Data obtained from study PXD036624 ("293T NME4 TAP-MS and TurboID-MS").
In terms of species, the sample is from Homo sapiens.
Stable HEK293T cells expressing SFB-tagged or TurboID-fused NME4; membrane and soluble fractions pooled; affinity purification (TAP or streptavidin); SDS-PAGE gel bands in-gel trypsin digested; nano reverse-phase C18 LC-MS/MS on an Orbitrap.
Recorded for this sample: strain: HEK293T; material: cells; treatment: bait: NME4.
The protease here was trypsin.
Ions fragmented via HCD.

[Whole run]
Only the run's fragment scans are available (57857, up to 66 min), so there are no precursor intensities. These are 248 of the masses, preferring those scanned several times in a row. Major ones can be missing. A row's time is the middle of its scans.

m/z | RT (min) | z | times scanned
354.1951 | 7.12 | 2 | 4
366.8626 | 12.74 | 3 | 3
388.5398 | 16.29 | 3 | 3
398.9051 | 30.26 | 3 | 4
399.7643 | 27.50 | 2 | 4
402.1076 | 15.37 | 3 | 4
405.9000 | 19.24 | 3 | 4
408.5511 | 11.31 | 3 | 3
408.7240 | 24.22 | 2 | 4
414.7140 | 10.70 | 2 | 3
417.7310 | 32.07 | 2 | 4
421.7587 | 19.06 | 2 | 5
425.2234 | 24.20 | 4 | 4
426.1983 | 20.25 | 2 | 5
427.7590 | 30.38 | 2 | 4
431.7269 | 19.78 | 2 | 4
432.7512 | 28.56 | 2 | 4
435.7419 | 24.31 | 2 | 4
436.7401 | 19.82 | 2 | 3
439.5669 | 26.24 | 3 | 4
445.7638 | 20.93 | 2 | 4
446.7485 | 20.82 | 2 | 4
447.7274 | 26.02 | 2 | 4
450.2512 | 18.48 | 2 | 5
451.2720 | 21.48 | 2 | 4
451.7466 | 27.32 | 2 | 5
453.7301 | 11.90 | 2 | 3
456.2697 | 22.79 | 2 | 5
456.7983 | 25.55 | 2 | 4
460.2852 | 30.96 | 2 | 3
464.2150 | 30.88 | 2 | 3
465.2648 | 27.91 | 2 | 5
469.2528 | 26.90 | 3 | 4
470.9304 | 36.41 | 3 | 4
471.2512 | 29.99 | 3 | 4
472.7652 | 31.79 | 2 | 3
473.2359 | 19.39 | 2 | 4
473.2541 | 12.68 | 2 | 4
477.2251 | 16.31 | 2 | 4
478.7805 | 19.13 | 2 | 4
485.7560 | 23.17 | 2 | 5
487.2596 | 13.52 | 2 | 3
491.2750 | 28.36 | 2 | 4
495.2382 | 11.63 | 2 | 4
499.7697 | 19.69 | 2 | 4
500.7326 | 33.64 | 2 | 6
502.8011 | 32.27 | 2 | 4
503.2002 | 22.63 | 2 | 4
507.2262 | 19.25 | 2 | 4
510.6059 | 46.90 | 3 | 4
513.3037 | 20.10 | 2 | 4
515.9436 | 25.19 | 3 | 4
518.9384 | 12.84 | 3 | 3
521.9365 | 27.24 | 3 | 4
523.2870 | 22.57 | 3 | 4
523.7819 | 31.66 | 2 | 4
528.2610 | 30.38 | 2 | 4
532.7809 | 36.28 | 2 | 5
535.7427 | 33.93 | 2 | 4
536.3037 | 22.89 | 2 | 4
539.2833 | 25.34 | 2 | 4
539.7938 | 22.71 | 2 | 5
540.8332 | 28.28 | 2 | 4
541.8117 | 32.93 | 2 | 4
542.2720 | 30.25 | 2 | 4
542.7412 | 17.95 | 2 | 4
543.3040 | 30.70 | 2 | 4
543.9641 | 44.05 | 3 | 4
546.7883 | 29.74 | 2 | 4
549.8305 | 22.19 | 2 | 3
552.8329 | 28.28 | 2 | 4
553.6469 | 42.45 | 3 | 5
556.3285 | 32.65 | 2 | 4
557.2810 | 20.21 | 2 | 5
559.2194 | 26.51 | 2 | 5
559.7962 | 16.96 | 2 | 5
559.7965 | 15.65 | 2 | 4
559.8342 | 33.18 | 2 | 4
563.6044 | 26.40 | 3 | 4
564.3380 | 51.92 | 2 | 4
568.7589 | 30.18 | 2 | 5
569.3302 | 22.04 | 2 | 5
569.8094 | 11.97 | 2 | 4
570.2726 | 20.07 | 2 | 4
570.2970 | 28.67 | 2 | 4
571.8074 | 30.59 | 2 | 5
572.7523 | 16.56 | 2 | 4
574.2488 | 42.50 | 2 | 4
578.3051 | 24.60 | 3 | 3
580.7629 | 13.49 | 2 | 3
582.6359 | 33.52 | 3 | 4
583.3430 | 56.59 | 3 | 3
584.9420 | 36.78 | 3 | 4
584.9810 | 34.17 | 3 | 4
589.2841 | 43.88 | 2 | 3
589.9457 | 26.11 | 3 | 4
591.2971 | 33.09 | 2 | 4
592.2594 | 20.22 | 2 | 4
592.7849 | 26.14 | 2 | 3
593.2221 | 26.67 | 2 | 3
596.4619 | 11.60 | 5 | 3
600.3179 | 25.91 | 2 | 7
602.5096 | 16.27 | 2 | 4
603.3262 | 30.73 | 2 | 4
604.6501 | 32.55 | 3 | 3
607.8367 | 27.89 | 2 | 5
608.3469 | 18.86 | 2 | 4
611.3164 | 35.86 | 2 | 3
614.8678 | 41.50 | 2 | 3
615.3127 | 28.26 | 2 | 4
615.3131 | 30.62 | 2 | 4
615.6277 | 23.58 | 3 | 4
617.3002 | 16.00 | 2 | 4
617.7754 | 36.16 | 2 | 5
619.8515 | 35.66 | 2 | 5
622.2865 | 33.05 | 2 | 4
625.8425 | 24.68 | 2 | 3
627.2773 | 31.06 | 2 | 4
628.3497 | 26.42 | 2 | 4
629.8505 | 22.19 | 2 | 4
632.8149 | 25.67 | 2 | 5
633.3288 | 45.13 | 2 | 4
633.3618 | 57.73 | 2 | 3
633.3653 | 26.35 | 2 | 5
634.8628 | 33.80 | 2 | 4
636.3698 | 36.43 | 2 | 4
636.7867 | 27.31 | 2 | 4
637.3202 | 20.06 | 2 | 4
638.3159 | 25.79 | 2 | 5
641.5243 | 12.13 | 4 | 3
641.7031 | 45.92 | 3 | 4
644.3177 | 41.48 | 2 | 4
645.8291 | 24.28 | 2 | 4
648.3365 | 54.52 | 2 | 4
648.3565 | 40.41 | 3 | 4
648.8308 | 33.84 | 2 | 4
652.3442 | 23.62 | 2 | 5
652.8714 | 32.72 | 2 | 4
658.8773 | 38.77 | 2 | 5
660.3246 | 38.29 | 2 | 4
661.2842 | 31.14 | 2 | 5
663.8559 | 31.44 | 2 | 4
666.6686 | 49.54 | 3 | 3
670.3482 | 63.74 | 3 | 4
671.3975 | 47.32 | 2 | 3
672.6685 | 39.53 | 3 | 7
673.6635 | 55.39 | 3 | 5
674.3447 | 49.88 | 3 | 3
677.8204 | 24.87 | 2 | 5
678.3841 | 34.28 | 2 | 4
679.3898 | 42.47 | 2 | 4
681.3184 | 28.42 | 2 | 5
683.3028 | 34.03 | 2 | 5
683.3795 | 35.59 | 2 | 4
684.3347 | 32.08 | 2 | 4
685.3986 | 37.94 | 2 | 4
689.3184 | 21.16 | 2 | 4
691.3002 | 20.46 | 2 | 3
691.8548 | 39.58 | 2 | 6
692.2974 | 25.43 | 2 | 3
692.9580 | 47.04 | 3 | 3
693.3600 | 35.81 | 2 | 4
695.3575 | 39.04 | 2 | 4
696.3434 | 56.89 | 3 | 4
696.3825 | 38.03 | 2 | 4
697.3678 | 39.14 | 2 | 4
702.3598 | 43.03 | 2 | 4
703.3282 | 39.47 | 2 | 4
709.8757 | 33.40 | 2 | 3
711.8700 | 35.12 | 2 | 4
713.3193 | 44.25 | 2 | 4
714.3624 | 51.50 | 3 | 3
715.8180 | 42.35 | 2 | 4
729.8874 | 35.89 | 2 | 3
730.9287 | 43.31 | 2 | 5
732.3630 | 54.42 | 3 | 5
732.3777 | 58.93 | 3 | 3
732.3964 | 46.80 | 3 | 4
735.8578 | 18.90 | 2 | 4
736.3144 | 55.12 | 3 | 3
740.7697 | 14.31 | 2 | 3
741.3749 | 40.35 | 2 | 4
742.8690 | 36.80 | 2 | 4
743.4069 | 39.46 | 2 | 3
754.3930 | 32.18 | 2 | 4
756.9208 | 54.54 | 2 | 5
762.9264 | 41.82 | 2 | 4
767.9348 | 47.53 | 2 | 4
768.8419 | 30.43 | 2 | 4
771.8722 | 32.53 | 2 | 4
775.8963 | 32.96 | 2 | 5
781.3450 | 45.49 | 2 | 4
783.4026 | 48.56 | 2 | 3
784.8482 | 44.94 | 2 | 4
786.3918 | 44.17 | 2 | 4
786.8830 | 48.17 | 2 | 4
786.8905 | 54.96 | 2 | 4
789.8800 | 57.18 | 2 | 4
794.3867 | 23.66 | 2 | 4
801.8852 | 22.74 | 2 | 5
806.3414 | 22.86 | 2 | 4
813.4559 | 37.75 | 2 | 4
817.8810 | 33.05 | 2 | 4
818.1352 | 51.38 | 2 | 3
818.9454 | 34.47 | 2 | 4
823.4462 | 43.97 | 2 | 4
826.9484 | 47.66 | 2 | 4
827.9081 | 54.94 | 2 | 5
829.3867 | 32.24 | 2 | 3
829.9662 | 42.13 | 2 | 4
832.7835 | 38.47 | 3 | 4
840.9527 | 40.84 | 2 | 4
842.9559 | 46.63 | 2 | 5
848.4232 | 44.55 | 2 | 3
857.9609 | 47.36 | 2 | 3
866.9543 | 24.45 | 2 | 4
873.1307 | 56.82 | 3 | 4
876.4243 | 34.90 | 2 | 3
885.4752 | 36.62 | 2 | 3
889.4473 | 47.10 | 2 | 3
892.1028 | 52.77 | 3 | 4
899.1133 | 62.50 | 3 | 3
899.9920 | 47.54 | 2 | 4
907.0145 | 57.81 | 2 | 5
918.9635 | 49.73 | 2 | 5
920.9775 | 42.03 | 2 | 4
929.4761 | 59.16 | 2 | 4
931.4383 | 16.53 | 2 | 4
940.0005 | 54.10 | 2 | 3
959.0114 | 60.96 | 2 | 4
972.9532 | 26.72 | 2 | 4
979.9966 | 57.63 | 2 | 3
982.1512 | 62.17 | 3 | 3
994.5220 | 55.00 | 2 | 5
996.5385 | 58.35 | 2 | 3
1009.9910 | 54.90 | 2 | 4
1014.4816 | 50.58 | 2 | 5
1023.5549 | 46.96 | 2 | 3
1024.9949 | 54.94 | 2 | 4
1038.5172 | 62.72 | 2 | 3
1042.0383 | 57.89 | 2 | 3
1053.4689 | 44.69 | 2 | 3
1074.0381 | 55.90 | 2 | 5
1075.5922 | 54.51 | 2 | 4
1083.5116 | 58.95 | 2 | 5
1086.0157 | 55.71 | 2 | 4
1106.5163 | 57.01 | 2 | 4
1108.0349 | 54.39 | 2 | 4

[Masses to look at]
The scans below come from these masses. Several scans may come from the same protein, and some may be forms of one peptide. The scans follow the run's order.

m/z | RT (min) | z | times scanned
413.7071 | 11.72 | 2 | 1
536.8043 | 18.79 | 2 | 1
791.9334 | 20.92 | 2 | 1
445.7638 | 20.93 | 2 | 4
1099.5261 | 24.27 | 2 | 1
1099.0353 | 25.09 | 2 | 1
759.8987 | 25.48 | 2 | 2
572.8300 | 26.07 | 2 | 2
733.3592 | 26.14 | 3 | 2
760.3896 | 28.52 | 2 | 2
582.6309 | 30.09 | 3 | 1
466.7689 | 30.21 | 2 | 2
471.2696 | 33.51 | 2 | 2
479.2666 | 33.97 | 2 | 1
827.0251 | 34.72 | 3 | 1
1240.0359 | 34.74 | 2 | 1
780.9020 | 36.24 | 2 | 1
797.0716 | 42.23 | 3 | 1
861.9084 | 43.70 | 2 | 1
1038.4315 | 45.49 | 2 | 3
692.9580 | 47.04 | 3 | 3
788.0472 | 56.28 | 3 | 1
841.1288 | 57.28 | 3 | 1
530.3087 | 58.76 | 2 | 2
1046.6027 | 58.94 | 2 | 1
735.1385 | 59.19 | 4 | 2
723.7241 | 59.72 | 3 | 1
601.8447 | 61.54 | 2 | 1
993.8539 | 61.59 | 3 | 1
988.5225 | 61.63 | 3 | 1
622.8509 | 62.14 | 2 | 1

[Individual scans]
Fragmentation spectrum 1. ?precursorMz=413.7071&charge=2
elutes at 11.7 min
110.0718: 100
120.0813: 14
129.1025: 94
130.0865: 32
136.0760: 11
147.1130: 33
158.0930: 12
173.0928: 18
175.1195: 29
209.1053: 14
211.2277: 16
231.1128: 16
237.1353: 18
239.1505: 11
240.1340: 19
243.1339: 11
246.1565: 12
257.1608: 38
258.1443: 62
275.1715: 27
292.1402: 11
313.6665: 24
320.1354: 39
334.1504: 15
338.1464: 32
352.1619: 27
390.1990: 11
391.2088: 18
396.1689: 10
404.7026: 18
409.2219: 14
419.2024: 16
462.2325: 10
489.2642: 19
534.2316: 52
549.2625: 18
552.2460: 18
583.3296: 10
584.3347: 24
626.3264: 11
Labelled peaks: 110.0718 -> imm. H; 129.1025 -> y1-H2O; 258.1443 -> y2-NH3; 534.2316 -> b5-H2O; 320.1354 -> b3-H2O; 257.1608 -> y2-H2O; 147.1130 -> y1; 338.1464 -> b3; 130.0865 -> y1-NH3; 275.1715 -> y2; 352.1619 -> HVD internal; 313.6665 -> y5++; 489.2642 -> y4; 237.1353 -> HV internal; 173.0928 -> a2; 552.2460 -> b5; 404.7026 -> precursor-H2O++; 419.2024 -> b4-H2O; 209.1053 -> AH internal; 390.1990 -> y3; 626.3264 -> y5
Likeliest peptide: EAHVDQK
Match confidence: 99%

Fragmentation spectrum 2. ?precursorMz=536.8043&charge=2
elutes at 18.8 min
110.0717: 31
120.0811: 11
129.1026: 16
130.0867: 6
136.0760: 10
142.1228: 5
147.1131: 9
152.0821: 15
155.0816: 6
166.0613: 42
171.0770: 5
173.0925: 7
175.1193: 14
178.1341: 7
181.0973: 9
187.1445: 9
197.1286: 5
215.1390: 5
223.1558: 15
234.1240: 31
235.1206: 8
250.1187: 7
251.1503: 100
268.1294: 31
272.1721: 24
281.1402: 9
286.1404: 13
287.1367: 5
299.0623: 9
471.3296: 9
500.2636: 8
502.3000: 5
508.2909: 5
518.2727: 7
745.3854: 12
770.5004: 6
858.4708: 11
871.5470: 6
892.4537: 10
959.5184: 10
Labelled peaks: 129.1026 -> y1-H2O; 858.4708 -> y7; 959.5184 -> y8; 187.1445 -> a2; 147.1131 -> y1; 130.0867 -> y1-NH3; 215.1390 -> b2; 502.3000 -> y4; 197.1286 -> b2-H2O
Likeliest peptide: ITDLQNQLK
Match confidence: 85%
Alternatives: other, probability 15%

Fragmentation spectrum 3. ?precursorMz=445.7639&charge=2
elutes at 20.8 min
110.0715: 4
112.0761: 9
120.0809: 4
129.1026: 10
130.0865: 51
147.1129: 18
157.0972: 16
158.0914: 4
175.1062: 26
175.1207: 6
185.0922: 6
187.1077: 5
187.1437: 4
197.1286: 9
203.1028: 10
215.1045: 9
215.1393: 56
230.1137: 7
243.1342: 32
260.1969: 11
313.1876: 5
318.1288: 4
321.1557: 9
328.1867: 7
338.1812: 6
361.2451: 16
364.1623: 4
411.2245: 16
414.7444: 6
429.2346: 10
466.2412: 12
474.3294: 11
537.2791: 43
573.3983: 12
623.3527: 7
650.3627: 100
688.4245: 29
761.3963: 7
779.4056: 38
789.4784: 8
Labelled peaks: 130.0865 -> y1-NH3; 688.4245 -> y6; 175.1062 -> a2; 147.1129 -> y1; 361.2451 -> y3; 573.3983 -> y5; 260.1969 -> y2; 474.3294 -> y4; 203.1028 -> b2; 129.1026 -> y1-H2O; 429.2346 -> TDVL internal; 789.4784 -> y7; 328.1867 -> DVL internal; 185.0922 -> b2-H2O; 318.1288 -> b3
Likeliest peptide: TTDVLTIK
Match confidence: 99%
Probable second peptide in the scan: LELAQYR, 2+, precursor 446.75. Ions: 175.1207 -> y1; 243.1342 -> b2; 338.1812 -> y2; 466.2412 -> y3; 537.2791 -> y4; 650.3627 -> y5; 779.4056 -> y6

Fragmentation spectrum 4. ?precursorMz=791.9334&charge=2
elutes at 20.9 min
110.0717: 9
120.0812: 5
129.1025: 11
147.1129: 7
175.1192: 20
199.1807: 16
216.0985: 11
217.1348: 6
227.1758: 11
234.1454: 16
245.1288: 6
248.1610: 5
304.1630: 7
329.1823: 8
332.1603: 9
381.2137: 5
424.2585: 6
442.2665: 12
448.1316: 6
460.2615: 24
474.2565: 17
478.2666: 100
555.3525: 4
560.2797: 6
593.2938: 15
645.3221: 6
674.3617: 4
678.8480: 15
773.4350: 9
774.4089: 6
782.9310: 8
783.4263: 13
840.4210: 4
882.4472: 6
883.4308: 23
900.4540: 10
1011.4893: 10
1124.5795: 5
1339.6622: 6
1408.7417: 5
Labelled peaks: 460.2615 -> y3; 883.4308 -> y7-NH3; 175.1192 -> y1; 199.1807 -> a2; 678.8480 -> y11++; 783.4263 -> precursor-NH3++; 442.2665 -> b4; 216.0985 -> SQ internal; 227.1758 -> b2; 900.4540 -> y7; 1011.4893 -> y8-NH3; 329.1823 -> ISQ internal; 782.9310 -> precursor-H2O++; 304.1630 -> y2; 882.4472 -> y7-H2O; 424.2585 -> b4-H2O; 1339.6622 -> y11-NH3; 1124.5795 -> y9-NH3; 1408.7417 -> b12; 555.3525 -> b5; 674.3617 -> y5
Likeliest peptide: LISQIQPEVDRER
Match confidence: 99%

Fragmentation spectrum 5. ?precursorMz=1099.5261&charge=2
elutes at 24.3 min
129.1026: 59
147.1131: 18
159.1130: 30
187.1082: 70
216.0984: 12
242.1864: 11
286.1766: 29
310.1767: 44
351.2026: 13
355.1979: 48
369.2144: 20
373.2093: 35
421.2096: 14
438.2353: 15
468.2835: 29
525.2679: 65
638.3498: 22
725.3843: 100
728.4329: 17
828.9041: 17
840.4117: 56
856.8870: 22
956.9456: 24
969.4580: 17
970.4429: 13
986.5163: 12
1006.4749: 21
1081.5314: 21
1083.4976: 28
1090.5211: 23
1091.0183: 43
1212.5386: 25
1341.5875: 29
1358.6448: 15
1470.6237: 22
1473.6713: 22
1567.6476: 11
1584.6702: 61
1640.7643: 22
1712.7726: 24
Labelled peaks: 725.3843 -> y6; 187.1082 -> b2; 525.2679 -> y4; 1584.6702 -> y13; 129.1026 -> y1-H2O; 840.4117 -> y7; 355.1979 -> b4-H2O; 310.1767 -> y2; 1091.0183 -> precursor-NH3++; 373.2093 -> b4; 159.1130 -> a2; 468.2835 -> b5-H2O; 1341.5875 -> y11; 286.1766 -> b3; 1083.4976 -> y9; 1212.5386 -> y10; 956.9456 -> y16++; 1712.7726 -> y14; 1090.5211 -> precursor-H2O++; 1470.6237 -> y12; 856.8870 -> y14++; 1473.6713 -> b13; 638.3498 -> y5; 1006.4749 -> y17++; 147.1131 -> y1; 728.4329 -> b7; 969.4580 -> y8; 438.2353 -> y3; 1358.6448 -> b12; 421.2096 -> y3-NH3; 986.5163 -> b9; 216.0984 -> SQ internal; 1567.6476 -> y13-NH3; 242.1864 -> LK internal
Likeliest peptide: SVVSLKNEEENEN[+0.9840]SISQYK
Match confidence: 99%

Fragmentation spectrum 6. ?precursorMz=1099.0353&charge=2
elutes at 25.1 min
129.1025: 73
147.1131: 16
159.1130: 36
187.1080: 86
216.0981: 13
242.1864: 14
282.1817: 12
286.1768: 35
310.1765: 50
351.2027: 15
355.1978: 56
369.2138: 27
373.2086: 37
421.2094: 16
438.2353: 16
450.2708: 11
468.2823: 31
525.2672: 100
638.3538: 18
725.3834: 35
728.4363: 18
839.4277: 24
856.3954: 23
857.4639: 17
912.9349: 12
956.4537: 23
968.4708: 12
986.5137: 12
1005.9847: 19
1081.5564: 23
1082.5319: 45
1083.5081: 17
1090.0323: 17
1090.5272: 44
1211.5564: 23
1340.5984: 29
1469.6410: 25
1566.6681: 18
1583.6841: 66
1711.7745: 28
Relative to scan 5, this peptide measures about 0.98 Da lighter. Recurring here: scan 5's b7, b9, y1, y2, y3, y4, y5 and y6. Moved by the same mass: scan 5's y7 to 839.4277, y8 to 968.4708, y10 to 1211.5564, y11 to 1340.5984, y12 to 1469.6410.
Labelled peaks: 525.2672 -> y4; 187.1080 -> b2; 129.1025 -> y1-H2O; 1583.6841 -> y13; 355.1978 -> b4-H2O; 310.1765 -> y2; 1090.5272 -> precursor-NH3++; 373.2086 -> b4; 159.1130 -> a2; 725.3834 -> y6; 286.1768 -> b3; 468.2823 -> b5-H2O; 1340.5984 -> y11; 1711.7745 -> y14; 1469.6410 -> y12; 839.4277 -> y7; 856.3954 -> y14++; 956.4537 -> y16++; 1211.5564 -> y10; 1005.9847 -> y17++; 728.4363 -> b7; 1566.6681 -> y13-NH3; 638.3538 -> y5; 1090.0323 -> precursor-H2O++; 147.1131 -> y1; 438.2353 -> y3; 421.2094 -> y3-NH3; 242.1864 -> LK internal; 216.0981 -> SQ internal; 968.4708 -> y8; 912.9349 -> y15++; 986.5137 -> b9
Likeliest peptide: SVVSLKNEEENENSISQYK
Match confidence: 99%

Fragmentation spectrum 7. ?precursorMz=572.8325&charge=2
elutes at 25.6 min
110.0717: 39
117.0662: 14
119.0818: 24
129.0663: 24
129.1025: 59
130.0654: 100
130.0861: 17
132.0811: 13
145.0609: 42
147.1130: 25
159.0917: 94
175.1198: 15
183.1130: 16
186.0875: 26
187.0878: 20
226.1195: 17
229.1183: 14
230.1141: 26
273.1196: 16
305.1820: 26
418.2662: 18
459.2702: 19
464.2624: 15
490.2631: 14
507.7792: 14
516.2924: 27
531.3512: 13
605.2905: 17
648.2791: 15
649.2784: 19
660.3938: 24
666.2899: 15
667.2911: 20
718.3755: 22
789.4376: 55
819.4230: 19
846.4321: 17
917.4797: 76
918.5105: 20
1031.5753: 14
Labelled peaks: 129.1025 -> y1-H2O; 789.4376 -> y7; 516.2924 -> y9++; 305.1820 -> y3; 147.1130 -> y1; 660.3938 -> y6; 459.2702 -> y8++; 418.2662 -> y4; 130.0861 -> y1-NH3; 1031.5753 -> y9; 507.7792 -> y9-NH3++; 531.3512 -> y5
Likeliest peptide: INKEELLGTK
Match confidence: 99%

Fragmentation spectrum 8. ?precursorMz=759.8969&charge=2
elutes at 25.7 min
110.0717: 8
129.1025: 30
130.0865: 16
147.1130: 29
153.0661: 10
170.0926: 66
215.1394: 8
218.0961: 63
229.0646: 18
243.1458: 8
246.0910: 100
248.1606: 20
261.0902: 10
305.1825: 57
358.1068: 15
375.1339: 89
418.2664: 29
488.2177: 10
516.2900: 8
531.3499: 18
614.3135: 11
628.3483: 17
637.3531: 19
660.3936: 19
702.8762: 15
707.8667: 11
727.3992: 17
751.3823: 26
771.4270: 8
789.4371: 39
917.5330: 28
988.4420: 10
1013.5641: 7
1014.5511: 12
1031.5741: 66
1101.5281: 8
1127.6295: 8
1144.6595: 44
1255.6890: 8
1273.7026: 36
Relative to scan 7, this peptide measures about 374.13 Da heavier. Recurring here: that scan's y1, y3, y4, y5, y6, y7, y9 and y9++.
Labelled peaks: 246.0910 -> b2; 375.1339 -> b3; 1031.5741 -> y9; 218.0961 -> a2; 305.1825 -> y3; 1144.6595 -> y10; 789.4371 -> y7; 1273.7026 -> y11; 129.1025 -> y1-H2O; 147.1130 -> y1; 418.2664 -> y4; 917.5330 -> y8; 751.3823 -> precursor-NH3++; 248.1606 -> y2; 660.3936 -> y6; 637.3531 -> y11++; 531.3499 -> y5; 229.0646 -> b2-NH3; 628.3483 -> y11-H2O++; 130.0865 -> y1-NH3; 358.1068 -> b3-NH3; 702.8762 -> y12++; 1014.5511 -> y9-NH3; 488.2177 -> b4; 988.4420 -> b8; 261.0902 -> ME internal; 516.2900 -> y9++; 243.1458 -> NK internal; 771.4270 -> y7-H2O; 1101.5281 -> b9; 1255.6890 -> y11-H2O; 1127.6295 -> y10-NH3; 1013.5641 -> y9-H2O
Likeliest peptide: NMEINKEELLGTK
Match confidence: 99%

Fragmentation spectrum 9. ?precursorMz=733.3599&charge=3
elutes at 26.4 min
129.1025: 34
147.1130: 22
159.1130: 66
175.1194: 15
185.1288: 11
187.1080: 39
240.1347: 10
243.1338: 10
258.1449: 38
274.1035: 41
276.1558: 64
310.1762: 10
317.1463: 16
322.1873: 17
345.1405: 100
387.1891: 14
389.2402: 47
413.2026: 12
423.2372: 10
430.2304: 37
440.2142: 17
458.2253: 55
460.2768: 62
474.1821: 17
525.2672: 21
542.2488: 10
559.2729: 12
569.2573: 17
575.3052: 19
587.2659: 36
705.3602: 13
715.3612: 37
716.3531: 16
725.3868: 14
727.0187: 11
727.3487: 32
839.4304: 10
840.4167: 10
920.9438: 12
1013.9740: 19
Labelled peaks: 159.1130 -> a2; 187.1080 -> b2; 129.1025 -> y1-H2O; 727.3487 -> precursor-NH3+++; 147.1130 -> y1; 525.2672 -> y4; 725.3868 -> y6; 727.0187 -> precursor-H2O+++; 310.1762 -> y2; 839.4304 -> y7
Likeliest peptide: SVVSLKNEEENENSISQYK via the M+1 peak
Match confidence: 75%
Alternatives: other, probability 25%

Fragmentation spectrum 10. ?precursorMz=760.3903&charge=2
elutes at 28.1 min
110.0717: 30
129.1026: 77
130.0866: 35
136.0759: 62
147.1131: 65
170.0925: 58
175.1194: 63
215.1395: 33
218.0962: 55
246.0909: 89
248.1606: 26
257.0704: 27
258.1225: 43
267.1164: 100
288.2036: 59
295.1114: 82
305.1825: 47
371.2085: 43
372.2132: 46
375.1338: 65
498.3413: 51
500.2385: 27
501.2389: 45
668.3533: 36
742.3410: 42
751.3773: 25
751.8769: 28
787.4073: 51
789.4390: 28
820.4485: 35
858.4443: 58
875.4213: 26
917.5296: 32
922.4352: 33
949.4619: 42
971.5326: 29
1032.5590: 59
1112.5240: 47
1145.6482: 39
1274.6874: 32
Relative to scan 8, this peptide measures about 0.99 Da heavier. Recurring here: scan 8's b2, b3, y1, y2, y3, y7 and y8. Shifted by that mass: scan 8's y9 to 1032.5590, y10 to 1145.6482, y11 to 1274.6874.
Labelled peaks: 246.0909 -> b2; 129.1026 -> y1-H2O; 375.1338 -> b3; 147.1131 -> y1; 1032.5590 -> y9; 218.0962 -> a2; 305.1825 -> y3; 1145.6482 -> y10; 130.0866 -> y1-NH3; 1274.6874 -> y11; 917.5296 -> y8; 751.8769 -> precursor-NH3++; 789.4390 -> y7; 248.1606 -> y2; 751.3773 -> precursor-H2O++
Likeliest peptide: NMEIN[+0.9840]KEELLGTK
Match confidence: 99%

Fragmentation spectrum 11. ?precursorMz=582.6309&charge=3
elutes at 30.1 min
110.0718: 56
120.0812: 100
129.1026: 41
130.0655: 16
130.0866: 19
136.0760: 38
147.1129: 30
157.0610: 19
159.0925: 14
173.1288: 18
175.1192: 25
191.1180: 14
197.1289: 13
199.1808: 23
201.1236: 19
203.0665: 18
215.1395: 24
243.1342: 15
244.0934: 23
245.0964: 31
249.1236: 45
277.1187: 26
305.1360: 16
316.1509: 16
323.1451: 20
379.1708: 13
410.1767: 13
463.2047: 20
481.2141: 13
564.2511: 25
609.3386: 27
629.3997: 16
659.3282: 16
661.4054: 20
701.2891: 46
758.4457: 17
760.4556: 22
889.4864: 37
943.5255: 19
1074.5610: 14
Labelled peaks: 129.1026 -> y1-H2O; 147.1129 -> y1; 943.5255 -> y9; 130.0866 -> y1-NH3; 203.0665 -> b2; 758.4457 -> y7; 316.1509 -> b3; 659.3282 -> y12++; 1074.5610 -> y10
Likeliest peptide: SDLIDQMNASGPIKEK
Match confidence: 90%

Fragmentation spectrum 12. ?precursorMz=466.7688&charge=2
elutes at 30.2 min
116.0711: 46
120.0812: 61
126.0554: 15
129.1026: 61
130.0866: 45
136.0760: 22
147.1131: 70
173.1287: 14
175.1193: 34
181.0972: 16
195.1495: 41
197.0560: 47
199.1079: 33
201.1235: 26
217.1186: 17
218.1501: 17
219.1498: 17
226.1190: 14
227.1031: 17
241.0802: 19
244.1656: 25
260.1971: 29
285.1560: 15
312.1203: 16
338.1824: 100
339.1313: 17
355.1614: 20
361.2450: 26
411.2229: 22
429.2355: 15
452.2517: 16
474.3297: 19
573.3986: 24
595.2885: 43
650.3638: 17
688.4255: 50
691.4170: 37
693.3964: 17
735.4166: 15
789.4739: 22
Compared with scan 3, this peptide measures about 42.01 Da heavier. Recurring here: that scan's y1, y2, y3, y4, y5, y6 and y7.
Labelled peaks: 147.1131 -> y1; 129.1026 -> y1-H2O; 688.4255 -> y6; 116.0711 -> a1; 130.0866 -> y1-NH3; 260.1971 -> y2; 361.2450 -> y3; 573.3986 -> y5; 789.4739 -> y7; 474.3297 -> y4; 217.1186 -> a2; 227.1031 -> b2-H2O; 429.2355 -> TDVL internal
Likeliest peptide: [+42.0106]-TTDVLTIK
Match confidence: 85%
Alternatives: other, probability 15%

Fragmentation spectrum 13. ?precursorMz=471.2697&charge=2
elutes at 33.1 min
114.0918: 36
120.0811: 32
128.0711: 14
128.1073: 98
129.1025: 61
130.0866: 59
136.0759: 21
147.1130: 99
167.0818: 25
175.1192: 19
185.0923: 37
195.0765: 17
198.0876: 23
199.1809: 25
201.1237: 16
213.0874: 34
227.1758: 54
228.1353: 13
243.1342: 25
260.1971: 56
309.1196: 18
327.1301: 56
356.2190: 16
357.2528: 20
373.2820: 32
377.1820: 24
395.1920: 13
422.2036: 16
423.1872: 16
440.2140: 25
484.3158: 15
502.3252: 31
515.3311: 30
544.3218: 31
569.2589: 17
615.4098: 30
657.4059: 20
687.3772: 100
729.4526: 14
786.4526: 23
Labelled peaks: 147.1130 -> y1; 129.1025 -> y1-H2O; 130.0866 -> y1-NH3; 260.1971 -> y2; 327.1301 -> b3; 227.1758 -> LL internal; 185.0923 -> a2; 213.0874 -> b2; 373.2820 -> y3; 502.3252 -> y4; 615.4098 -> y5; 440.2140 -> b4; 243.1342 -> LE internal; 199.1809 -> LL-CO internal; 309.1196 -> b3-H2O; 195.0765 -> b2-H2O; 569.2589 -> b5; 423.1872 -> b4-NH3; 422.2036 -> b4-H2O; 356.2190 -> LEL internal; 484.3158 -> y4-H2O; 729.4526 -> y6; 128.0711 -> a1; 228.1353 -> NL internal
Likeliest peptide: [+26.0157]-EGNLELLK
Match confidence: 85%
Alternatives: other, probability 15%

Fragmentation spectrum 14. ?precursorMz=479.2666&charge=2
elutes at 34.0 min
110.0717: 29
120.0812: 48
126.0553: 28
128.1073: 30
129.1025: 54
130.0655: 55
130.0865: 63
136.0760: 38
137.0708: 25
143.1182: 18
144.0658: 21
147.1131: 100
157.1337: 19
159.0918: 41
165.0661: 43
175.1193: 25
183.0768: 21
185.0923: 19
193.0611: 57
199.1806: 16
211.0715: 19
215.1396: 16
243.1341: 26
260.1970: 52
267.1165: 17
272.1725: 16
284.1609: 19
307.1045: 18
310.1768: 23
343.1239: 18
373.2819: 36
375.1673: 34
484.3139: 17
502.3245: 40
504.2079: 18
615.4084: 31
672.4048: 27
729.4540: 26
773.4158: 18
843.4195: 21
Against scan 13, this peptide measures about 15.99 Da heavier. The peaks in common include scan 13's y1, y2, y3, y4, y5 and y6. Shifted by that mass: scan 13's b3 to 343.1239.
Labelled peaks: 147.1131 -> y1; 130.0865 -> y1-NH3; 129.1025 -> y1-H2O; 260.1970 -> y2; 502.3245 -> y4; 373.2819 -> y3; 615.4084 -> y5; 729.4540 -> y6; 144.0658 -> a1; 211.0715 -> b2-H2O; 343.1239 -> b3; 484.3139 -> y4-H2O
Likeliest peptide: [+42.0106]-EGNLELLK
Match confidence: 85%
Alternatives: other, probability 15%

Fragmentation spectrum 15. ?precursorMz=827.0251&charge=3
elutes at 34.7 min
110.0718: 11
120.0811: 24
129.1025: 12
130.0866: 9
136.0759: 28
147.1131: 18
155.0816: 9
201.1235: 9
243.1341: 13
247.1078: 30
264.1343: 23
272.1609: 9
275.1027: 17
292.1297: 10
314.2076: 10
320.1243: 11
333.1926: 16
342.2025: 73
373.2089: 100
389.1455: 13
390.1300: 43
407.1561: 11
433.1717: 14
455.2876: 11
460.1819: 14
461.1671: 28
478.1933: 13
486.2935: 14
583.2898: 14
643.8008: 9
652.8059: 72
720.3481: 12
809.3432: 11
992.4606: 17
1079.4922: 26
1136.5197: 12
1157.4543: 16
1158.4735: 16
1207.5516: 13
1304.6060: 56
Labelled peaks: 652.8059 -> y12++; 1304.6060 -> y12; 390.1300 -> b3-NH3; 136.0759 -> imm. Y; 461.1671 -> b4-NH3; 1079.4922 -> y9; 120.0811 -> imm. F; 264.1343 -> a2; 147.1131 -> y1; 275.1027 -> b2-NH3; 992.4606 -> y8; 1157.4543 -> b11-H2O; 333.1926 -> y2; 1158.4735 -> b22-NH3++; 460.1819 -> b4-H2O; 583.2898 -> y4; 1207.5516 -> y11; 389.1455 -> b3-H2O; 478.1933 -> b4; 720.3481 -> y5; 129.1025 -> y1-H2O; 407.1561 -> b3; 320.1243 -> GFD internal; 110.0718 -> imm. H; 292.1297 -> b2; 155.0816 -> PG internal; 643.8008 -> y12-H2O++; 130.0866 -> y1-NH3
Likeliest peptide: QYDAYGSAGFDPGASGSQHSYWK
Match confidence: 99%

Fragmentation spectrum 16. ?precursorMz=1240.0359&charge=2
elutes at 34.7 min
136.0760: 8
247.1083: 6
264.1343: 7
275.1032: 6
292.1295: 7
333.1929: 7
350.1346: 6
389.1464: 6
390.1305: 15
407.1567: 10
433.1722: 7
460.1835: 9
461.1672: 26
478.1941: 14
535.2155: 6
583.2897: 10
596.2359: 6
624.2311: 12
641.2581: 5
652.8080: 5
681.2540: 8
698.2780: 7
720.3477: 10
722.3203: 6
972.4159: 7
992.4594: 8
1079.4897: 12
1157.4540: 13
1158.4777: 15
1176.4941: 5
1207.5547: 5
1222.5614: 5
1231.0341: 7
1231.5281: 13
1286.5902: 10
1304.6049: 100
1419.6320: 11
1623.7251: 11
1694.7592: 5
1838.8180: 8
The same neutral mass as scan 15, in a different charge state and at about the same time. Shared peaks include scan 15's y2, y4, y5, y8, y9, y11, y12 and y12++.
Labelled peaks: 1304.6049 -> y12; 461.1672 -> b4-NH3; 390.1305 -> b3-NH3; 1158.4777 -> b22-NH3++; 478.1941 -> b4; 1231.5281 -> precursor-NH3++; 1157.4540 -> b11-H2O; 1079.4897 -> y9; 624.2311 -> b5-NH3; 1623.7251 -> y15; 1419.6320 -> y13; 720.3477 -> y5; 407.1567 -> b3; 1286.5902 -> y12-H2O; 583.2897 -> y4; 460.1835 -> b4-H2O; 1838.8180 -> y18; 681.2540 -> b6-NH3; 992.4594 -> y8; 136.0760 -> imm. Y; 698.2780 -> b6; 292.1295 -> b2; 264.1343 -> a2; 333.1929 -> y2; 1231.0341 -> precursor-H2O++; 389.1464 -> b3-H2O; 275.1032 -> b2-NH3; 350.1346 -> YDA internal; 641.2581 -> b5; 652.8080 -> y12++; 1207.5547 -> y11; 1694.7592 -> y16
Likeliest peptide: QYDAYGSAGFDPGASGSQHSYWK
Match confidence: 99%

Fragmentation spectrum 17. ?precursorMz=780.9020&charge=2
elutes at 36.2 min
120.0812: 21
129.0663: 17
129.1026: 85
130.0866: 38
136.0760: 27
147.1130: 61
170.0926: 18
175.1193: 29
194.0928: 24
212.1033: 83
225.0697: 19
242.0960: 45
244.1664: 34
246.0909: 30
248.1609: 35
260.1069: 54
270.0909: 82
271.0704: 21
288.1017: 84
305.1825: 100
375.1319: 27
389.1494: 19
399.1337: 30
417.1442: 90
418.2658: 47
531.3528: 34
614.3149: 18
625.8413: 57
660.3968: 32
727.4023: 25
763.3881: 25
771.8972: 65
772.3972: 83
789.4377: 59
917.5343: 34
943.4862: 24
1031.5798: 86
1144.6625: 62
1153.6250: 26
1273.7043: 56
Relative to scan 8, this peptide measures about 42.01 Da heavier. The peaks in common include scan 8's y4, y5, y6, y7, y8, y9, y10 and y11. Shifted by that mass: scan 8's b2 to 288.1017, b3 to 417.1442.
Labelled peaks: 305.1825 -> y3; 417.1442 -> b3; 1031.5798 -> y9; 129.1026 -> y1-H2O; 288.1017 -> b2; 772.3972 -> precursor-NH3++; 270.0909 -> b2-H2O; 771.8972 -> precursor-H2O++; 1144.6625 -> y10; 147.1130 -> y1; 789.4377 -> y7; 1273.7043 -> y11; 260.1069 -> a2; 418.2658 -> y4; 130.0866 -> y1-NH3; 248.1609 -> y2; 917.5343 -> y8; 531.3528 -> y5; 660.3968 -> y6; 399.1337 -> b3-H2O; 389.1494 -> a3; 129.0663 -> a1
Likeliest peptide: [+42.0106]-NMEINKEELLGTK
Match confidence: 75%
Alternatives: other, probability 25%

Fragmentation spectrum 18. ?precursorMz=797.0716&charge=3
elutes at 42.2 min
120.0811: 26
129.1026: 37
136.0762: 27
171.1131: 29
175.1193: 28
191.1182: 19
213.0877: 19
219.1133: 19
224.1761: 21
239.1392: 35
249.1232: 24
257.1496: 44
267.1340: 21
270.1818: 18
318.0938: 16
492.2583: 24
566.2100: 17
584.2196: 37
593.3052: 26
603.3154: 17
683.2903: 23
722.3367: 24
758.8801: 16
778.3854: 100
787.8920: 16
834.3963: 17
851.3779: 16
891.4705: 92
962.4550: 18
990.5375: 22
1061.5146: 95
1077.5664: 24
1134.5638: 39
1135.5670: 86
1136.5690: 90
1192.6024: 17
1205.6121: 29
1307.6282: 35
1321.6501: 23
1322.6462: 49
Labelled peaks: 129.1026 -> y1-H2O; 1205.6121 -> y10; 120.0811 -> imm. F; 603.3154 -> y10++; 758.8801 -> y13++
Likeliest peptide: GGAEVQIFAPDVPQMHVIDHTK
Match confidence: 60%
Alternatives: other, probability 40%

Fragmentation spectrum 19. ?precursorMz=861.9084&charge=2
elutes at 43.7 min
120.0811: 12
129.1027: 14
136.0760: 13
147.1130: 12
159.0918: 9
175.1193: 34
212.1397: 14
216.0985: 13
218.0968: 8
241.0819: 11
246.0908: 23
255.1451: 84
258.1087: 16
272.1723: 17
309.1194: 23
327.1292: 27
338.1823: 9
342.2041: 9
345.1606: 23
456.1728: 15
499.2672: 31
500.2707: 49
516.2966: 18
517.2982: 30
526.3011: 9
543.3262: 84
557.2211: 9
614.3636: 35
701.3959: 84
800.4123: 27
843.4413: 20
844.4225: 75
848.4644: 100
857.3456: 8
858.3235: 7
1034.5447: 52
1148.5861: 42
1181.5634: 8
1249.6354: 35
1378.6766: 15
Labelled peaks: 848.4644 -> y8; 701.3959 -> y7; 543.3262 -> y5; 1034.5447 -> y9; 1148.5861 -> y10; 614.3636 -> y6; 1249.6354 -> y11; 175.1193 -> y1; 327.1292 -> b3-H2O; 258.1087 -> QE internal; 1378.6766 -> y12; 456.1728 -> b4-H2O; 216.0985 -> SQ internal; 120.0811 -> imm. F; 526.3011 -> y5-NH3; 159.0918 -> imm. W; 557.2211 -> b5-H2O; 857.3456 -> b7-H2O; 858.3235 -> b7-NH3
Likeliest peptide: ESQETNWFSAPSALR
Match confidence: 98%

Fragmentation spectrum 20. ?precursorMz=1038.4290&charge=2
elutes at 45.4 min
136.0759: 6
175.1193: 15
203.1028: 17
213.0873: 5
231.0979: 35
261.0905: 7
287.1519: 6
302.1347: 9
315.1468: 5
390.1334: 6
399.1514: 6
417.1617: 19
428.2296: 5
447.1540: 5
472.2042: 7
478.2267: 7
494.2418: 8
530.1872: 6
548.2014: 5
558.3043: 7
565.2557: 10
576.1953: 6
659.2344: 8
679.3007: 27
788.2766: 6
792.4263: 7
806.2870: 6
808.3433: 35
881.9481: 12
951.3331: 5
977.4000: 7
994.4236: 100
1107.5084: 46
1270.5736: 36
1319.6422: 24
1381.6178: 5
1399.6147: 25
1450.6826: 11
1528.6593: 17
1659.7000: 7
Labelled peaks: 994.4236 -> y8; 1107.5084 -> y9; 1270.5736 -> y10; 231.0979 -> b2; 808.3433 -> y7; 679.3007 -> y6; 1399.6147 -> y11; 417.1617 -> b4; 203.1028 -> a2; 1528.6593 -> y12; 175.1193 -> y1; 565.2557 -> y5; 302.1347 -> b3; 659.2344 -> b6-H2O; 261.0905 -> ME internal; 977.4000 -> y8-NH3; 478.2267 -> y4; 1659.7000 -> y13; 399.1514 -> b4-H2O; 390.1334 -> MEE internal; 136.0759 -> imm. Y; 806.2870 -> b7; 788.2766 -> b7-H2O; 530.1872 -> b5-H2O; 213.0873 -> b2-H2O; 951.3331 -> b8-H2O; 447.1540 -> EADM internal; 548.2014 -> b5
Likeliest peptide: TEADMEEYIWENSSSER
Match confidence: 99%

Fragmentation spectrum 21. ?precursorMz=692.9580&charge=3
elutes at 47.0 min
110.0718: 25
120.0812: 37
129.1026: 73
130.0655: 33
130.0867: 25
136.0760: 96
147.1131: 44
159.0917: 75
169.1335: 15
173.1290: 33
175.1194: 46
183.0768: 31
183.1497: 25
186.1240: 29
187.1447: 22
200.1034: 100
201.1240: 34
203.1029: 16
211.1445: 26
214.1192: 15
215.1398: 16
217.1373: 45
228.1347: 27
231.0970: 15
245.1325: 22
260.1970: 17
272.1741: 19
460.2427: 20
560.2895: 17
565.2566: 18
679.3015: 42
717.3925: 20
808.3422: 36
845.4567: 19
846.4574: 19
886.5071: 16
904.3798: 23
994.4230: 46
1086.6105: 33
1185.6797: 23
Labelled peaks: 136.0760 -> imm. Y; 159.0917 -> imm. W; 994.4230 -> y8; 175.1194 -> y1; 679.3015 -> y6; 808.3422 -> y7; 565.2566 -> y5; 203.1029 -> a2; 231.0970 -> b2
Likeliest peptide: TEADMEEYIWENSSSER via the M+1 peak
Match confidence: 90%

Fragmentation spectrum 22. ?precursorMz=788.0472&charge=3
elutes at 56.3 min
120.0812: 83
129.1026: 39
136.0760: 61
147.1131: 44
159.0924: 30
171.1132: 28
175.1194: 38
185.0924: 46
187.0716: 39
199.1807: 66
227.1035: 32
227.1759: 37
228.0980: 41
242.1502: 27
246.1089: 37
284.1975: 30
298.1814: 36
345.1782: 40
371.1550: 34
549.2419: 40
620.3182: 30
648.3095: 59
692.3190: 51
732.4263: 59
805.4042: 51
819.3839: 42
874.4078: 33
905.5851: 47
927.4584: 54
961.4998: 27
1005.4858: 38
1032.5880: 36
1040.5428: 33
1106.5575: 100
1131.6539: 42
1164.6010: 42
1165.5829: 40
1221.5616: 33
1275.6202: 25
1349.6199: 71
Labelled peaks: 120.0812 -> imm. F; 136.0760 -> imm. Y; 927.4584 -> y7; 692.3190 -> b6; 805.4042 -> b7; 147.1131 -> y1; 129.1026 -> y1-H2O; 1040.5428 -> y8
Likeliest peptide: HQTPPMIGEEAMINYENFLK
Match confidence: 90%
Probable second peptide in the scan: ILGADTSVDLEETGR, 2+, precursor 788.40. Ions: 175.1194 -> y1; 227.1759 -> b2; 284.1975 -> b3; 819.3839 -> y7; 1005.4858 -> y9; 1221.5616 -> y11; 1349.6199 -> y13

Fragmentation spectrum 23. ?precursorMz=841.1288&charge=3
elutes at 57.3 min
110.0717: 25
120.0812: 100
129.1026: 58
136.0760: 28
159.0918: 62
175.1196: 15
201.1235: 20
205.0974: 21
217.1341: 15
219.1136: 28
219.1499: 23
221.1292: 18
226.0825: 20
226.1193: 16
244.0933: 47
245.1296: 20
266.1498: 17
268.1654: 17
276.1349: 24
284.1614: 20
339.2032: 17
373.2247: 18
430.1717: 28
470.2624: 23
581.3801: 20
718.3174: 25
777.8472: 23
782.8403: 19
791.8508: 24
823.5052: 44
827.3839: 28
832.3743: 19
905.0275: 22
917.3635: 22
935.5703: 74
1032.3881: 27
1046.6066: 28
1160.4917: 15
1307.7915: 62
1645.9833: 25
Labelled peaks: 120.0812 -> imm. F; 935.5703 -> y9; 1307.7915 -> y12; 159.0918 -> imm. W; 244.0933 -> b2; 430.1717 -> b3; 1046.6066 -> y20++; 136.0760 -> imm. Y; 1645.9833 -> y16; 905.0275 -> y17++; 581.3801 -> y5; 226.0825 -> b2-H2O; 245.1296 -> PF internal; 284.1614 -> PSV internal; 373.2247 -> PFK internal; 266.1498 -> PSV-H2O internal; 339.2032 -> PVAA internal; 268.1654 -> PVA internal; 175.1196 -> y1; 217.1341 -> PF-CO internal
Likeliest peptide: QDWPSVYPVAAPFKPSAVPLPVR
Match confidence: 90%

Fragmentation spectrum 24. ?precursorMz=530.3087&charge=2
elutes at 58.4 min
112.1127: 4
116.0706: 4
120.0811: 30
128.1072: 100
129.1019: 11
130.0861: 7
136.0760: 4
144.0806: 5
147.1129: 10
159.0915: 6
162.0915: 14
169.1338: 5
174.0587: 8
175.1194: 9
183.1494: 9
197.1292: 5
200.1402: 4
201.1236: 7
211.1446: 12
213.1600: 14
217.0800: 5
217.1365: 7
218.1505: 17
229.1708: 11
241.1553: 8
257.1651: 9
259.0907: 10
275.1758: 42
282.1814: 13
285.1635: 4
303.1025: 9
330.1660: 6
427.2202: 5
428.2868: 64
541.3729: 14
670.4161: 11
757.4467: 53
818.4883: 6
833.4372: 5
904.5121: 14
Labelled peaks: 129.1019 -> y1-H2O; 670.4161 -> b6; 147.1129 -> y1; 130.0861 -> y1-NH3
Likeliest peptide: IEVLKSENK
Match confidence: 65%
Alternatives: other, probability 35%

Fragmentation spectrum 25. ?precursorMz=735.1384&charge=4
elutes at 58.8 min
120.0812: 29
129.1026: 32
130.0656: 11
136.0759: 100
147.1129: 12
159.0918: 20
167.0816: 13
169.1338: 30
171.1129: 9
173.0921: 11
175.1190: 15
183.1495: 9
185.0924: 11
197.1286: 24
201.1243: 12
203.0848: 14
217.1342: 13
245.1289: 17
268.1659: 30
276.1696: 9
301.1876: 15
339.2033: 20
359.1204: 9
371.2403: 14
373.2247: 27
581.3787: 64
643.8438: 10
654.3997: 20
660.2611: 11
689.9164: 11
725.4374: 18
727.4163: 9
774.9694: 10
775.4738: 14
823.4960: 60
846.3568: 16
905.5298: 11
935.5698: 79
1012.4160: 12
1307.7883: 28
Relative to scan 23, this peptide measures about 416.16 Da heavier. The peaks in common include scan 23's y1, y5, y9 and y12. Shifted by that mass: that scan's b2 to 660.2611 (b6 here).
Labelled peaks: 136.0759 -> imm. Y; 935.5698 -> y9; 581.3787 -> y5; 823.4960 -> y16++; 169.1338 -> PV-CO internal; 268.1659 -> PVA internal; 120.0812 -> imm. F; 1307.7883 -> y12; 373.2247 -> PFK internal; 197.1286 -> PV internal; 339.2033 -> PVAA internal; 159.0918 -> imm. W; 654.3997 -> y12++; 725.4374 -> y14++; 245.1289 -> PF internal; 846.3568 -> b7; 175.1190 -> y1; 775.4738 -> y15++ 13C; 203.0848 -> b2; 371.2403 -> y3; 167.0816 -> PS-H2O internal; 217.1342 -> PF-CO internal; 1012.4160 -> b9-H2O; 660.2611 -> b6; 689.9164 -> y13++; 185.0924 -> PS internal; 774.9694 -> y15++; 359.1204 -> DQD internal; 171.1129 -> AV internal; 276.1696 -> FK internal
Likeliest peptide: MAVDQDWPSVYPVAAPFKPSAVPLPVR
Match confidence: 90%

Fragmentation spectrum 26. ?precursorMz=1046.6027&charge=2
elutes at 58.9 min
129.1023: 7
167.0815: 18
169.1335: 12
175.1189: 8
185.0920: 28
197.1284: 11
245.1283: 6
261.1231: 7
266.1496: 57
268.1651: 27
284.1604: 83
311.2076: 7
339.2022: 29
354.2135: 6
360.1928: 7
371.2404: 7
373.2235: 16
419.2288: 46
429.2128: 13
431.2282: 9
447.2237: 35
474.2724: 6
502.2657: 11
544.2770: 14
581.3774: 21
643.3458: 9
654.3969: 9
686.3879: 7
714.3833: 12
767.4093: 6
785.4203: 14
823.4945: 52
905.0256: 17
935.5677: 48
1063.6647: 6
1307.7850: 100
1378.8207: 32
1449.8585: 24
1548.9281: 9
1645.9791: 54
Compared with scan 23, the neutral mass is about 429.17 Da lighter. The peaks in common include that scan's y1, y5, y9, y12, y16 and y17++.
Labelled peaks: 1307.7850 -> y12; 284.1604 -> b3; 266.1496 -> b3-H2O; 1645.9791 -> y16; 823.4945 -> y16++; 935.5677 -> y9; 419.2288 -> a4; 447.2237 -> b4; 1378.8207 -> y13; 339.2022 -> PVAA internal; 185.0920 -> b2; 268.1651 -> PVA internal; 1449.8585 -> y14; 581.3774 -> y5; 167.0815 -> b2-H2O; 905.0256 -> y17++; 373.2235 -> PFK internal; 785.4203 -> b8; 544.2770 -> b5; 429.2128 -> b4-H2O; 714.3833 -> b7; 169.1335 -> PV-CO internal; 197.1284 -> PV internal; 643.3458 -> b6; 654.3969 -> y12++; 431.2282 -> YPVA internal; 1548.9281 -> y15; 175.1189 -> y1; 360.1928 -> VYP internal; 261.1231 -> YP internal; 371.2404 -> y3; 686.3879 -> a7; 1063.6647 -> y10; 245.1283 -> PF internal; 767.4093 -> b8-H2O; 354.2135 -> y3-NH3
Likeliest peptide: PSVYPVAAPFKPSAVPLPVR
Match confidence: 99%

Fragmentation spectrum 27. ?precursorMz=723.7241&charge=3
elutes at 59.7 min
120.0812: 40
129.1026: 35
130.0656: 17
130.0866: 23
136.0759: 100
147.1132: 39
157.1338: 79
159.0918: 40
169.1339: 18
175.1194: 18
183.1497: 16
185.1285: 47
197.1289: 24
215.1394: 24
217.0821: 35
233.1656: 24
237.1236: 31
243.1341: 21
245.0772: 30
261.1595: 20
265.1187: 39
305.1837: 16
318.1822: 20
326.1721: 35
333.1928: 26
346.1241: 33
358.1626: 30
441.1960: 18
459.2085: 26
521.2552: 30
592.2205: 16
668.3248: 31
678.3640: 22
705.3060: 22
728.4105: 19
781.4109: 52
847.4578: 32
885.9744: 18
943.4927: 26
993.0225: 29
Labelled peaks: 157.1338 -> a2; 185.1285 -> b2; 159.0918 -> imm. W; 147.1132 -> y1; 129.1026 -> y1-H2O; 993.0225 -> y17++; 333.1928 -> y2; 943.4927 -> y16++; 130.0866 -> y1-NH3; 885.9744 -> y15++
Likeliest peptide: AIVDTVDNLLRPEALESWK
Match confidence: 90%

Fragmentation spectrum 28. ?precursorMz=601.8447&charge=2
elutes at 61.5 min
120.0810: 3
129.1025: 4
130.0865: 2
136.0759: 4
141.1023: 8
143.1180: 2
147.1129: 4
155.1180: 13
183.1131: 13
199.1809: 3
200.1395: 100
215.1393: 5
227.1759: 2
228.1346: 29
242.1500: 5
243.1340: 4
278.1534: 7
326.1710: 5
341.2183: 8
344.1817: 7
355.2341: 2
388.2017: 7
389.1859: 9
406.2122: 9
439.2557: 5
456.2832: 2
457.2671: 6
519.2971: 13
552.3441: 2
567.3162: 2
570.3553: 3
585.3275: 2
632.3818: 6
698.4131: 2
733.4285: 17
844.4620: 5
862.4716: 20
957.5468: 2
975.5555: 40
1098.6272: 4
Labelled peaks: 200.1395 -> a2; 975.5555 -> y8; 228.1346 -> b2; 862.4716 -> y7; 733.4285 -> y6; 519.2971 -> y4; 406.2122 -> y3; 389.1859 -> y3-NH3; 341.2183 -> b3; 388.2017 -> y3-H2O; 344.1817 -> LET internal; 278.1534 -> y2; 457.2671 -> ILET internal; 632.3818 -> y5; 844.4620 -> y7-H2O; 215.1393 -> TL internal; 326.1710 -> LET-H2O internal; 242.1500 -> LQ internal; 147.1129 -> y1; 243.1340 -> LE internal; 129.1025 -> y1-H2O; 199.1809 -> IL-CO internal; 227.1759 -> IL internal; 456.2832 -> TLLQ internal; 355.2341 -> LLQ internal; 957.5468 -> y8-H2O; 130.0865 -> y1-NH3
Likeliest peptide: NILETLLQMK
Match confidence: 99%

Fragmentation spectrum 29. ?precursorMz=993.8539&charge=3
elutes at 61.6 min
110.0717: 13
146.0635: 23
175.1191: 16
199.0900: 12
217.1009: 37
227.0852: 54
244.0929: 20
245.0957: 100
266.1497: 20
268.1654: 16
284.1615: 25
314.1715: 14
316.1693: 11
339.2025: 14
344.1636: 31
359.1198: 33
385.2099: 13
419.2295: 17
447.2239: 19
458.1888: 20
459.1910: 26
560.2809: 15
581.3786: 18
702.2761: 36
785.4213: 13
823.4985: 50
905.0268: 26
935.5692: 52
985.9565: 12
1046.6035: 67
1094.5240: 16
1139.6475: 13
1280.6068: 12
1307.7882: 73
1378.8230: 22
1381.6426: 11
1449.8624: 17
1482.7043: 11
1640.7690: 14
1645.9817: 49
Compared with scan 25, this peptide measures about 42.02 Da heavier. Recurring here: that scan's y1, y5, y9, y12 and y16++. Shifted by that mass: scan 25's b2 to 245.0957, b6 to 702.2761.
Labelled peaks: 245.0957 -> b2; 1307.7882 -> y12; 1046.6035 -> y20++; 227.0852 -> b2-H2O; 935.5692 -> y9; 823.4985 -> y16++; 1645.9817 -> y16; 217.1009 -> a2; 702.2761 -> b6; 359.1198 -> DQD internal; 344.1636 -> b3; 905.0268 -> y17++; 459.1910 -> b4; 284.1615 -> PSV internal; 146.0635 -> a1; 1378.8230 -> y13; 266.1497 -> PSV-H2O internal; 244.0929 -> DQ internal; 458.1888 -> VDQD internal; 447.2239 -> PSVY internal; 581.3786 -> y5; 1449.8624 -> y14; 175.1191 -> y1; 268.1654 -> PVA internal; 339.2025 -> PVAA internal; 1139.6475 -> y21++; 316.1693 -> a3
Likeliest peptide: [+42.0106]-MAVDQDWPSVYPVAAPFKPSAVPLPVR
Match confidence: 85%
Alternatives: other, probability 15%

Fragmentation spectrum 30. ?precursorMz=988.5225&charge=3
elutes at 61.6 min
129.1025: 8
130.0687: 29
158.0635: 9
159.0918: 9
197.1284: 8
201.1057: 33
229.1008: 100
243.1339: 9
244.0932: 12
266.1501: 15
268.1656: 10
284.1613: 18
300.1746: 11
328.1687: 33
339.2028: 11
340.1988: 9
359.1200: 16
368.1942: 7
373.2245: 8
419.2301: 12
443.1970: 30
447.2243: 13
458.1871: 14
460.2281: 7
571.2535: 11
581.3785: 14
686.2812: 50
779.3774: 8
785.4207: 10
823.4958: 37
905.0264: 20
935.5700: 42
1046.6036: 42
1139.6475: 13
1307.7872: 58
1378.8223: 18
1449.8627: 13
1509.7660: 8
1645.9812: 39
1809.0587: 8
Against scan 25, this peptide measures about 26.02 Da heavier. Shared peaks include scan 25's y5, y9, y12 and y16++. Shifted by that mass: that scan's b2 to 229.1008, b6 to 686.2812.
Labelled peaks: 229.1008 -> b2; 1307.7872 -> y12; 686.2812 -> b6; 1046.6036 -> y20++; 935.5700 -> y9; 1645.9812 -> y16; 823.4958 -> y16++; 201.1057 -> a2; 328.1687 -> b3; 443.1970 -> b4; 130.0687 -> a1; 905.0264 -> y17++; 284.1613 -> PSV internal; 1378.8223 -> y13; 359.1200 -> DQD internal; 266.1501 -> PSV-H2O internal; 581.3785 -> y5; 458.1871 -> VDQD internal; 447.2243 -> PSVY internal; 1139.6475 -> y21++; 1449.8627 -> y14; 244.0932 -> DQ internal; 339.2028 -> PVAA internal; 571.2535 -> b5; 300.1746 -> a3; 268.1656 -> PVA internal; 159.0918 -> imm. W; 158.0635 -> b1; 373.2245 -> PFK internal; 1809.0587 -> y17; 197.1284 -> PV internal
Likeliest peptide: [+26.0157]-MAVDQDWPSVYPVAAPFKPSAVPLPVR
Match confidence: 90%

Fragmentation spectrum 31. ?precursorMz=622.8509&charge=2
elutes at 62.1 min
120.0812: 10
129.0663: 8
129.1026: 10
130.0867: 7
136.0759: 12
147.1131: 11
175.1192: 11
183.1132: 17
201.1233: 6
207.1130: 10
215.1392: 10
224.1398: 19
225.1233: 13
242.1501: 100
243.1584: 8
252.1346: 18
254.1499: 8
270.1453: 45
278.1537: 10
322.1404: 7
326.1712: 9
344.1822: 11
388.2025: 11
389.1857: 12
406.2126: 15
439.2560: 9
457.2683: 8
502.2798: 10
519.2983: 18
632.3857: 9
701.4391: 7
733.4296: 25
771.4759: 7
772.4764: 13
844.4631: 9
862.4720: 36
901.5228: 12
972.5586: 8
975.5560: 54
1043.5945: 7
Relative to scan 28, this peptide measures about 42.01 Da heavier. Recurring here: that scan's y1, y2, y3, y4, y5, y6, y7 and y8. Moved by the same mass: that scan's b2 to 270.1453.
Labelled peaks: 242.1501 -> a2; 975.5560 -> y8; 270.1453 -> b2; 862.4720 -> y7; 733.4296 -> y6; 252.1346 -> b2-H2O; 519.2983 -> y4; 406.2126 -> y3; 389.1857 -> y3-NH3; 388.2025 -> y3-H2O; 147.1131 -> y1; 344.1822 -> LET internal; 278.1537 -> y2; 129.1026 -> y1-H2O; 215.1392 -> TL internal; 326.1712 -> LET-H2O internal; 632.3857 -> y5; 844.4631 -> y7-H2O; 129.0663 -> a1; 457.2683 -> ILET internal; 130.0867 -> y1-NH3
Likeliest peptide: [+42.0106]-NILETLLQMK
Match confidence: 80%
Alternatives: other, probability 20%

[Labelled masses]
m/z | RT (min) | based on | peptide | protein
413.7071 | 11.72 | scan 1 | EAHVDQK | GATD3
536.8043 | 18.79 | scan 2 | ITDLQNQLK | HMMR
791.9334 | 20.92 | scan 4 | LISQIQPEVDRER | HELLS
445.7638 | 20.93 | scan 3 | TTDVLTIK | MRPS35
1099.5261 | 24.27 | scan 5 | SVVSLKNEEENEN[+0.9840]SISQYK | MRPS35
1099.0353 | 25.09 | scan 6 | SVVSLKNEEENENSISQYK | MRPS35
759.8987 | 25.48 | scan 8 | NMEINKEELLGTK | MRPS35
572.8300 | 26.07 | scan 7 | INKEELLGTK | MRPS35
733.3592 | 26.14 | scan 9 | SVVSLKNEEENENSISQYK via the M+1 peak (uncertain) | MRPS35, if the peptide is right
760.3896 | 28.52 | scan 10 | NMEIN[+0.9840]KEELLGTK | MRPS35
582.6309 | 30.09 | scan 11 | SDLIDQMNASGPIKEK | HELLS
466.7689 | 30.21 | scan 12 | [+42.0106]-TTDVLTIK | MRPS35
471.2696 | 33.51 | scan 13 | [+26.0157]-EGNLELLK | MRPS35
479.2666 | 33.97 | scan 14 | [+42.0106]-EGNLELLK | MRPS35
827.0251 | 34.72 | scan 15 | QYDAYGSAGFDPGASGSQHSYWK | DNAJA3
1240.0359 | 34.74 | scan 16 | QYDAYGSAGFDPGASGSQHSYWK | DNAJA3
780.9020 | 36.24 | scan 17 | [+42.0106]-NMEINKEELLGTK (uncertain) | MRPS35, if the peptide is right
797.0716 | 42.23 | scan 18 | GGAEVQIFAPDVPQMHVIDHTK (uncertain) | GATD3, if the peptide is right
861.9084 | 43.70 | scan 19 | ESQETNWFSAPSALR | PPP2R3C
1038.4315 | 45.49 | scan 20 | TEADMEEYIWENSSSER | MRPS35
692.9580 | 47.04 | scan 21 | TEADMEEYIWENSSSER via the M+1 peak | MRPS35
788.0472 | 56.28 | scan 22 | HQTPPMIGEEAMINYENFLK | PPP2R3C
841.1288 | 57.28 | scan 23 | QDWPSVYPVAAPFKPSAVPLPVR | MRPS35
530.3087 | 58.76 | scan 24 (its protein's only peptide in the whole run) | IEVLKSENK (uncertain) | TEX9, if the peptide is right (rests on one peptide)
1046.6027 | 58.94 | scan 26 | PSVYPVAAPFKPSAVPLPVR | MRPS35
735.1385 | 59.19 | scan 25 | MAVDQDWPSVYPVAAPFKPSAVPLPVR | MRPS35
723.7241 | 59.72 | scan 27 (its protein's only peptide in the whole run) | AIVDTVDNLLRPEALESWK | ADGRL2 (rests on one peptide)
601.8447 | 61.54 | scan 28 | NILETLLQMK | MRPS35
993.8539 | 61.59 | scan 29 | [+42.0106]-MAVDQDWPSVYPVAAPFKPSAVPLPVR | MRPS35
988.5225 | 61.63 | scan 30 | [+26.0157]-MAVDQDWPSVYPVAAPFKPSAVPLPVR | MRPS35
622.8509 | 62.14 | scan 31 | [+42.0106]-NILETLLQMK (uncertain) | MRPS35, if the peptide is right

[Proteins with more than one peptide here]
- Scans 3, 5, 6, 7, 8, 10, 12, 13, 14, 20, 21, 23, 25, 26, 28, 29 and 30: 10 peptides of Small ribosomal subunit protein mS35 (MRPS35, P82673). These scans cover residues 60-86, 100-107, 201-208, 244-270, 275-287 and 295-313 of its 323 residues. Scans 9, 17 and 31 may belong here too.
- Scans 4 and 11: 2 peptides of Lymphoid-specific helicase (HELLS, Q9NRZ9). These scans cover residues 531-543 and 804-819 of its 838 residues.
- Scans 19 and 22: 2 peptides of Serine/threonine-protein phosphatase 2A regulatory subunit B'' subunit gamma (PPP2R3C, Q969Q6). These scans cover residues 106-125 and 263-277 of its 453 residues.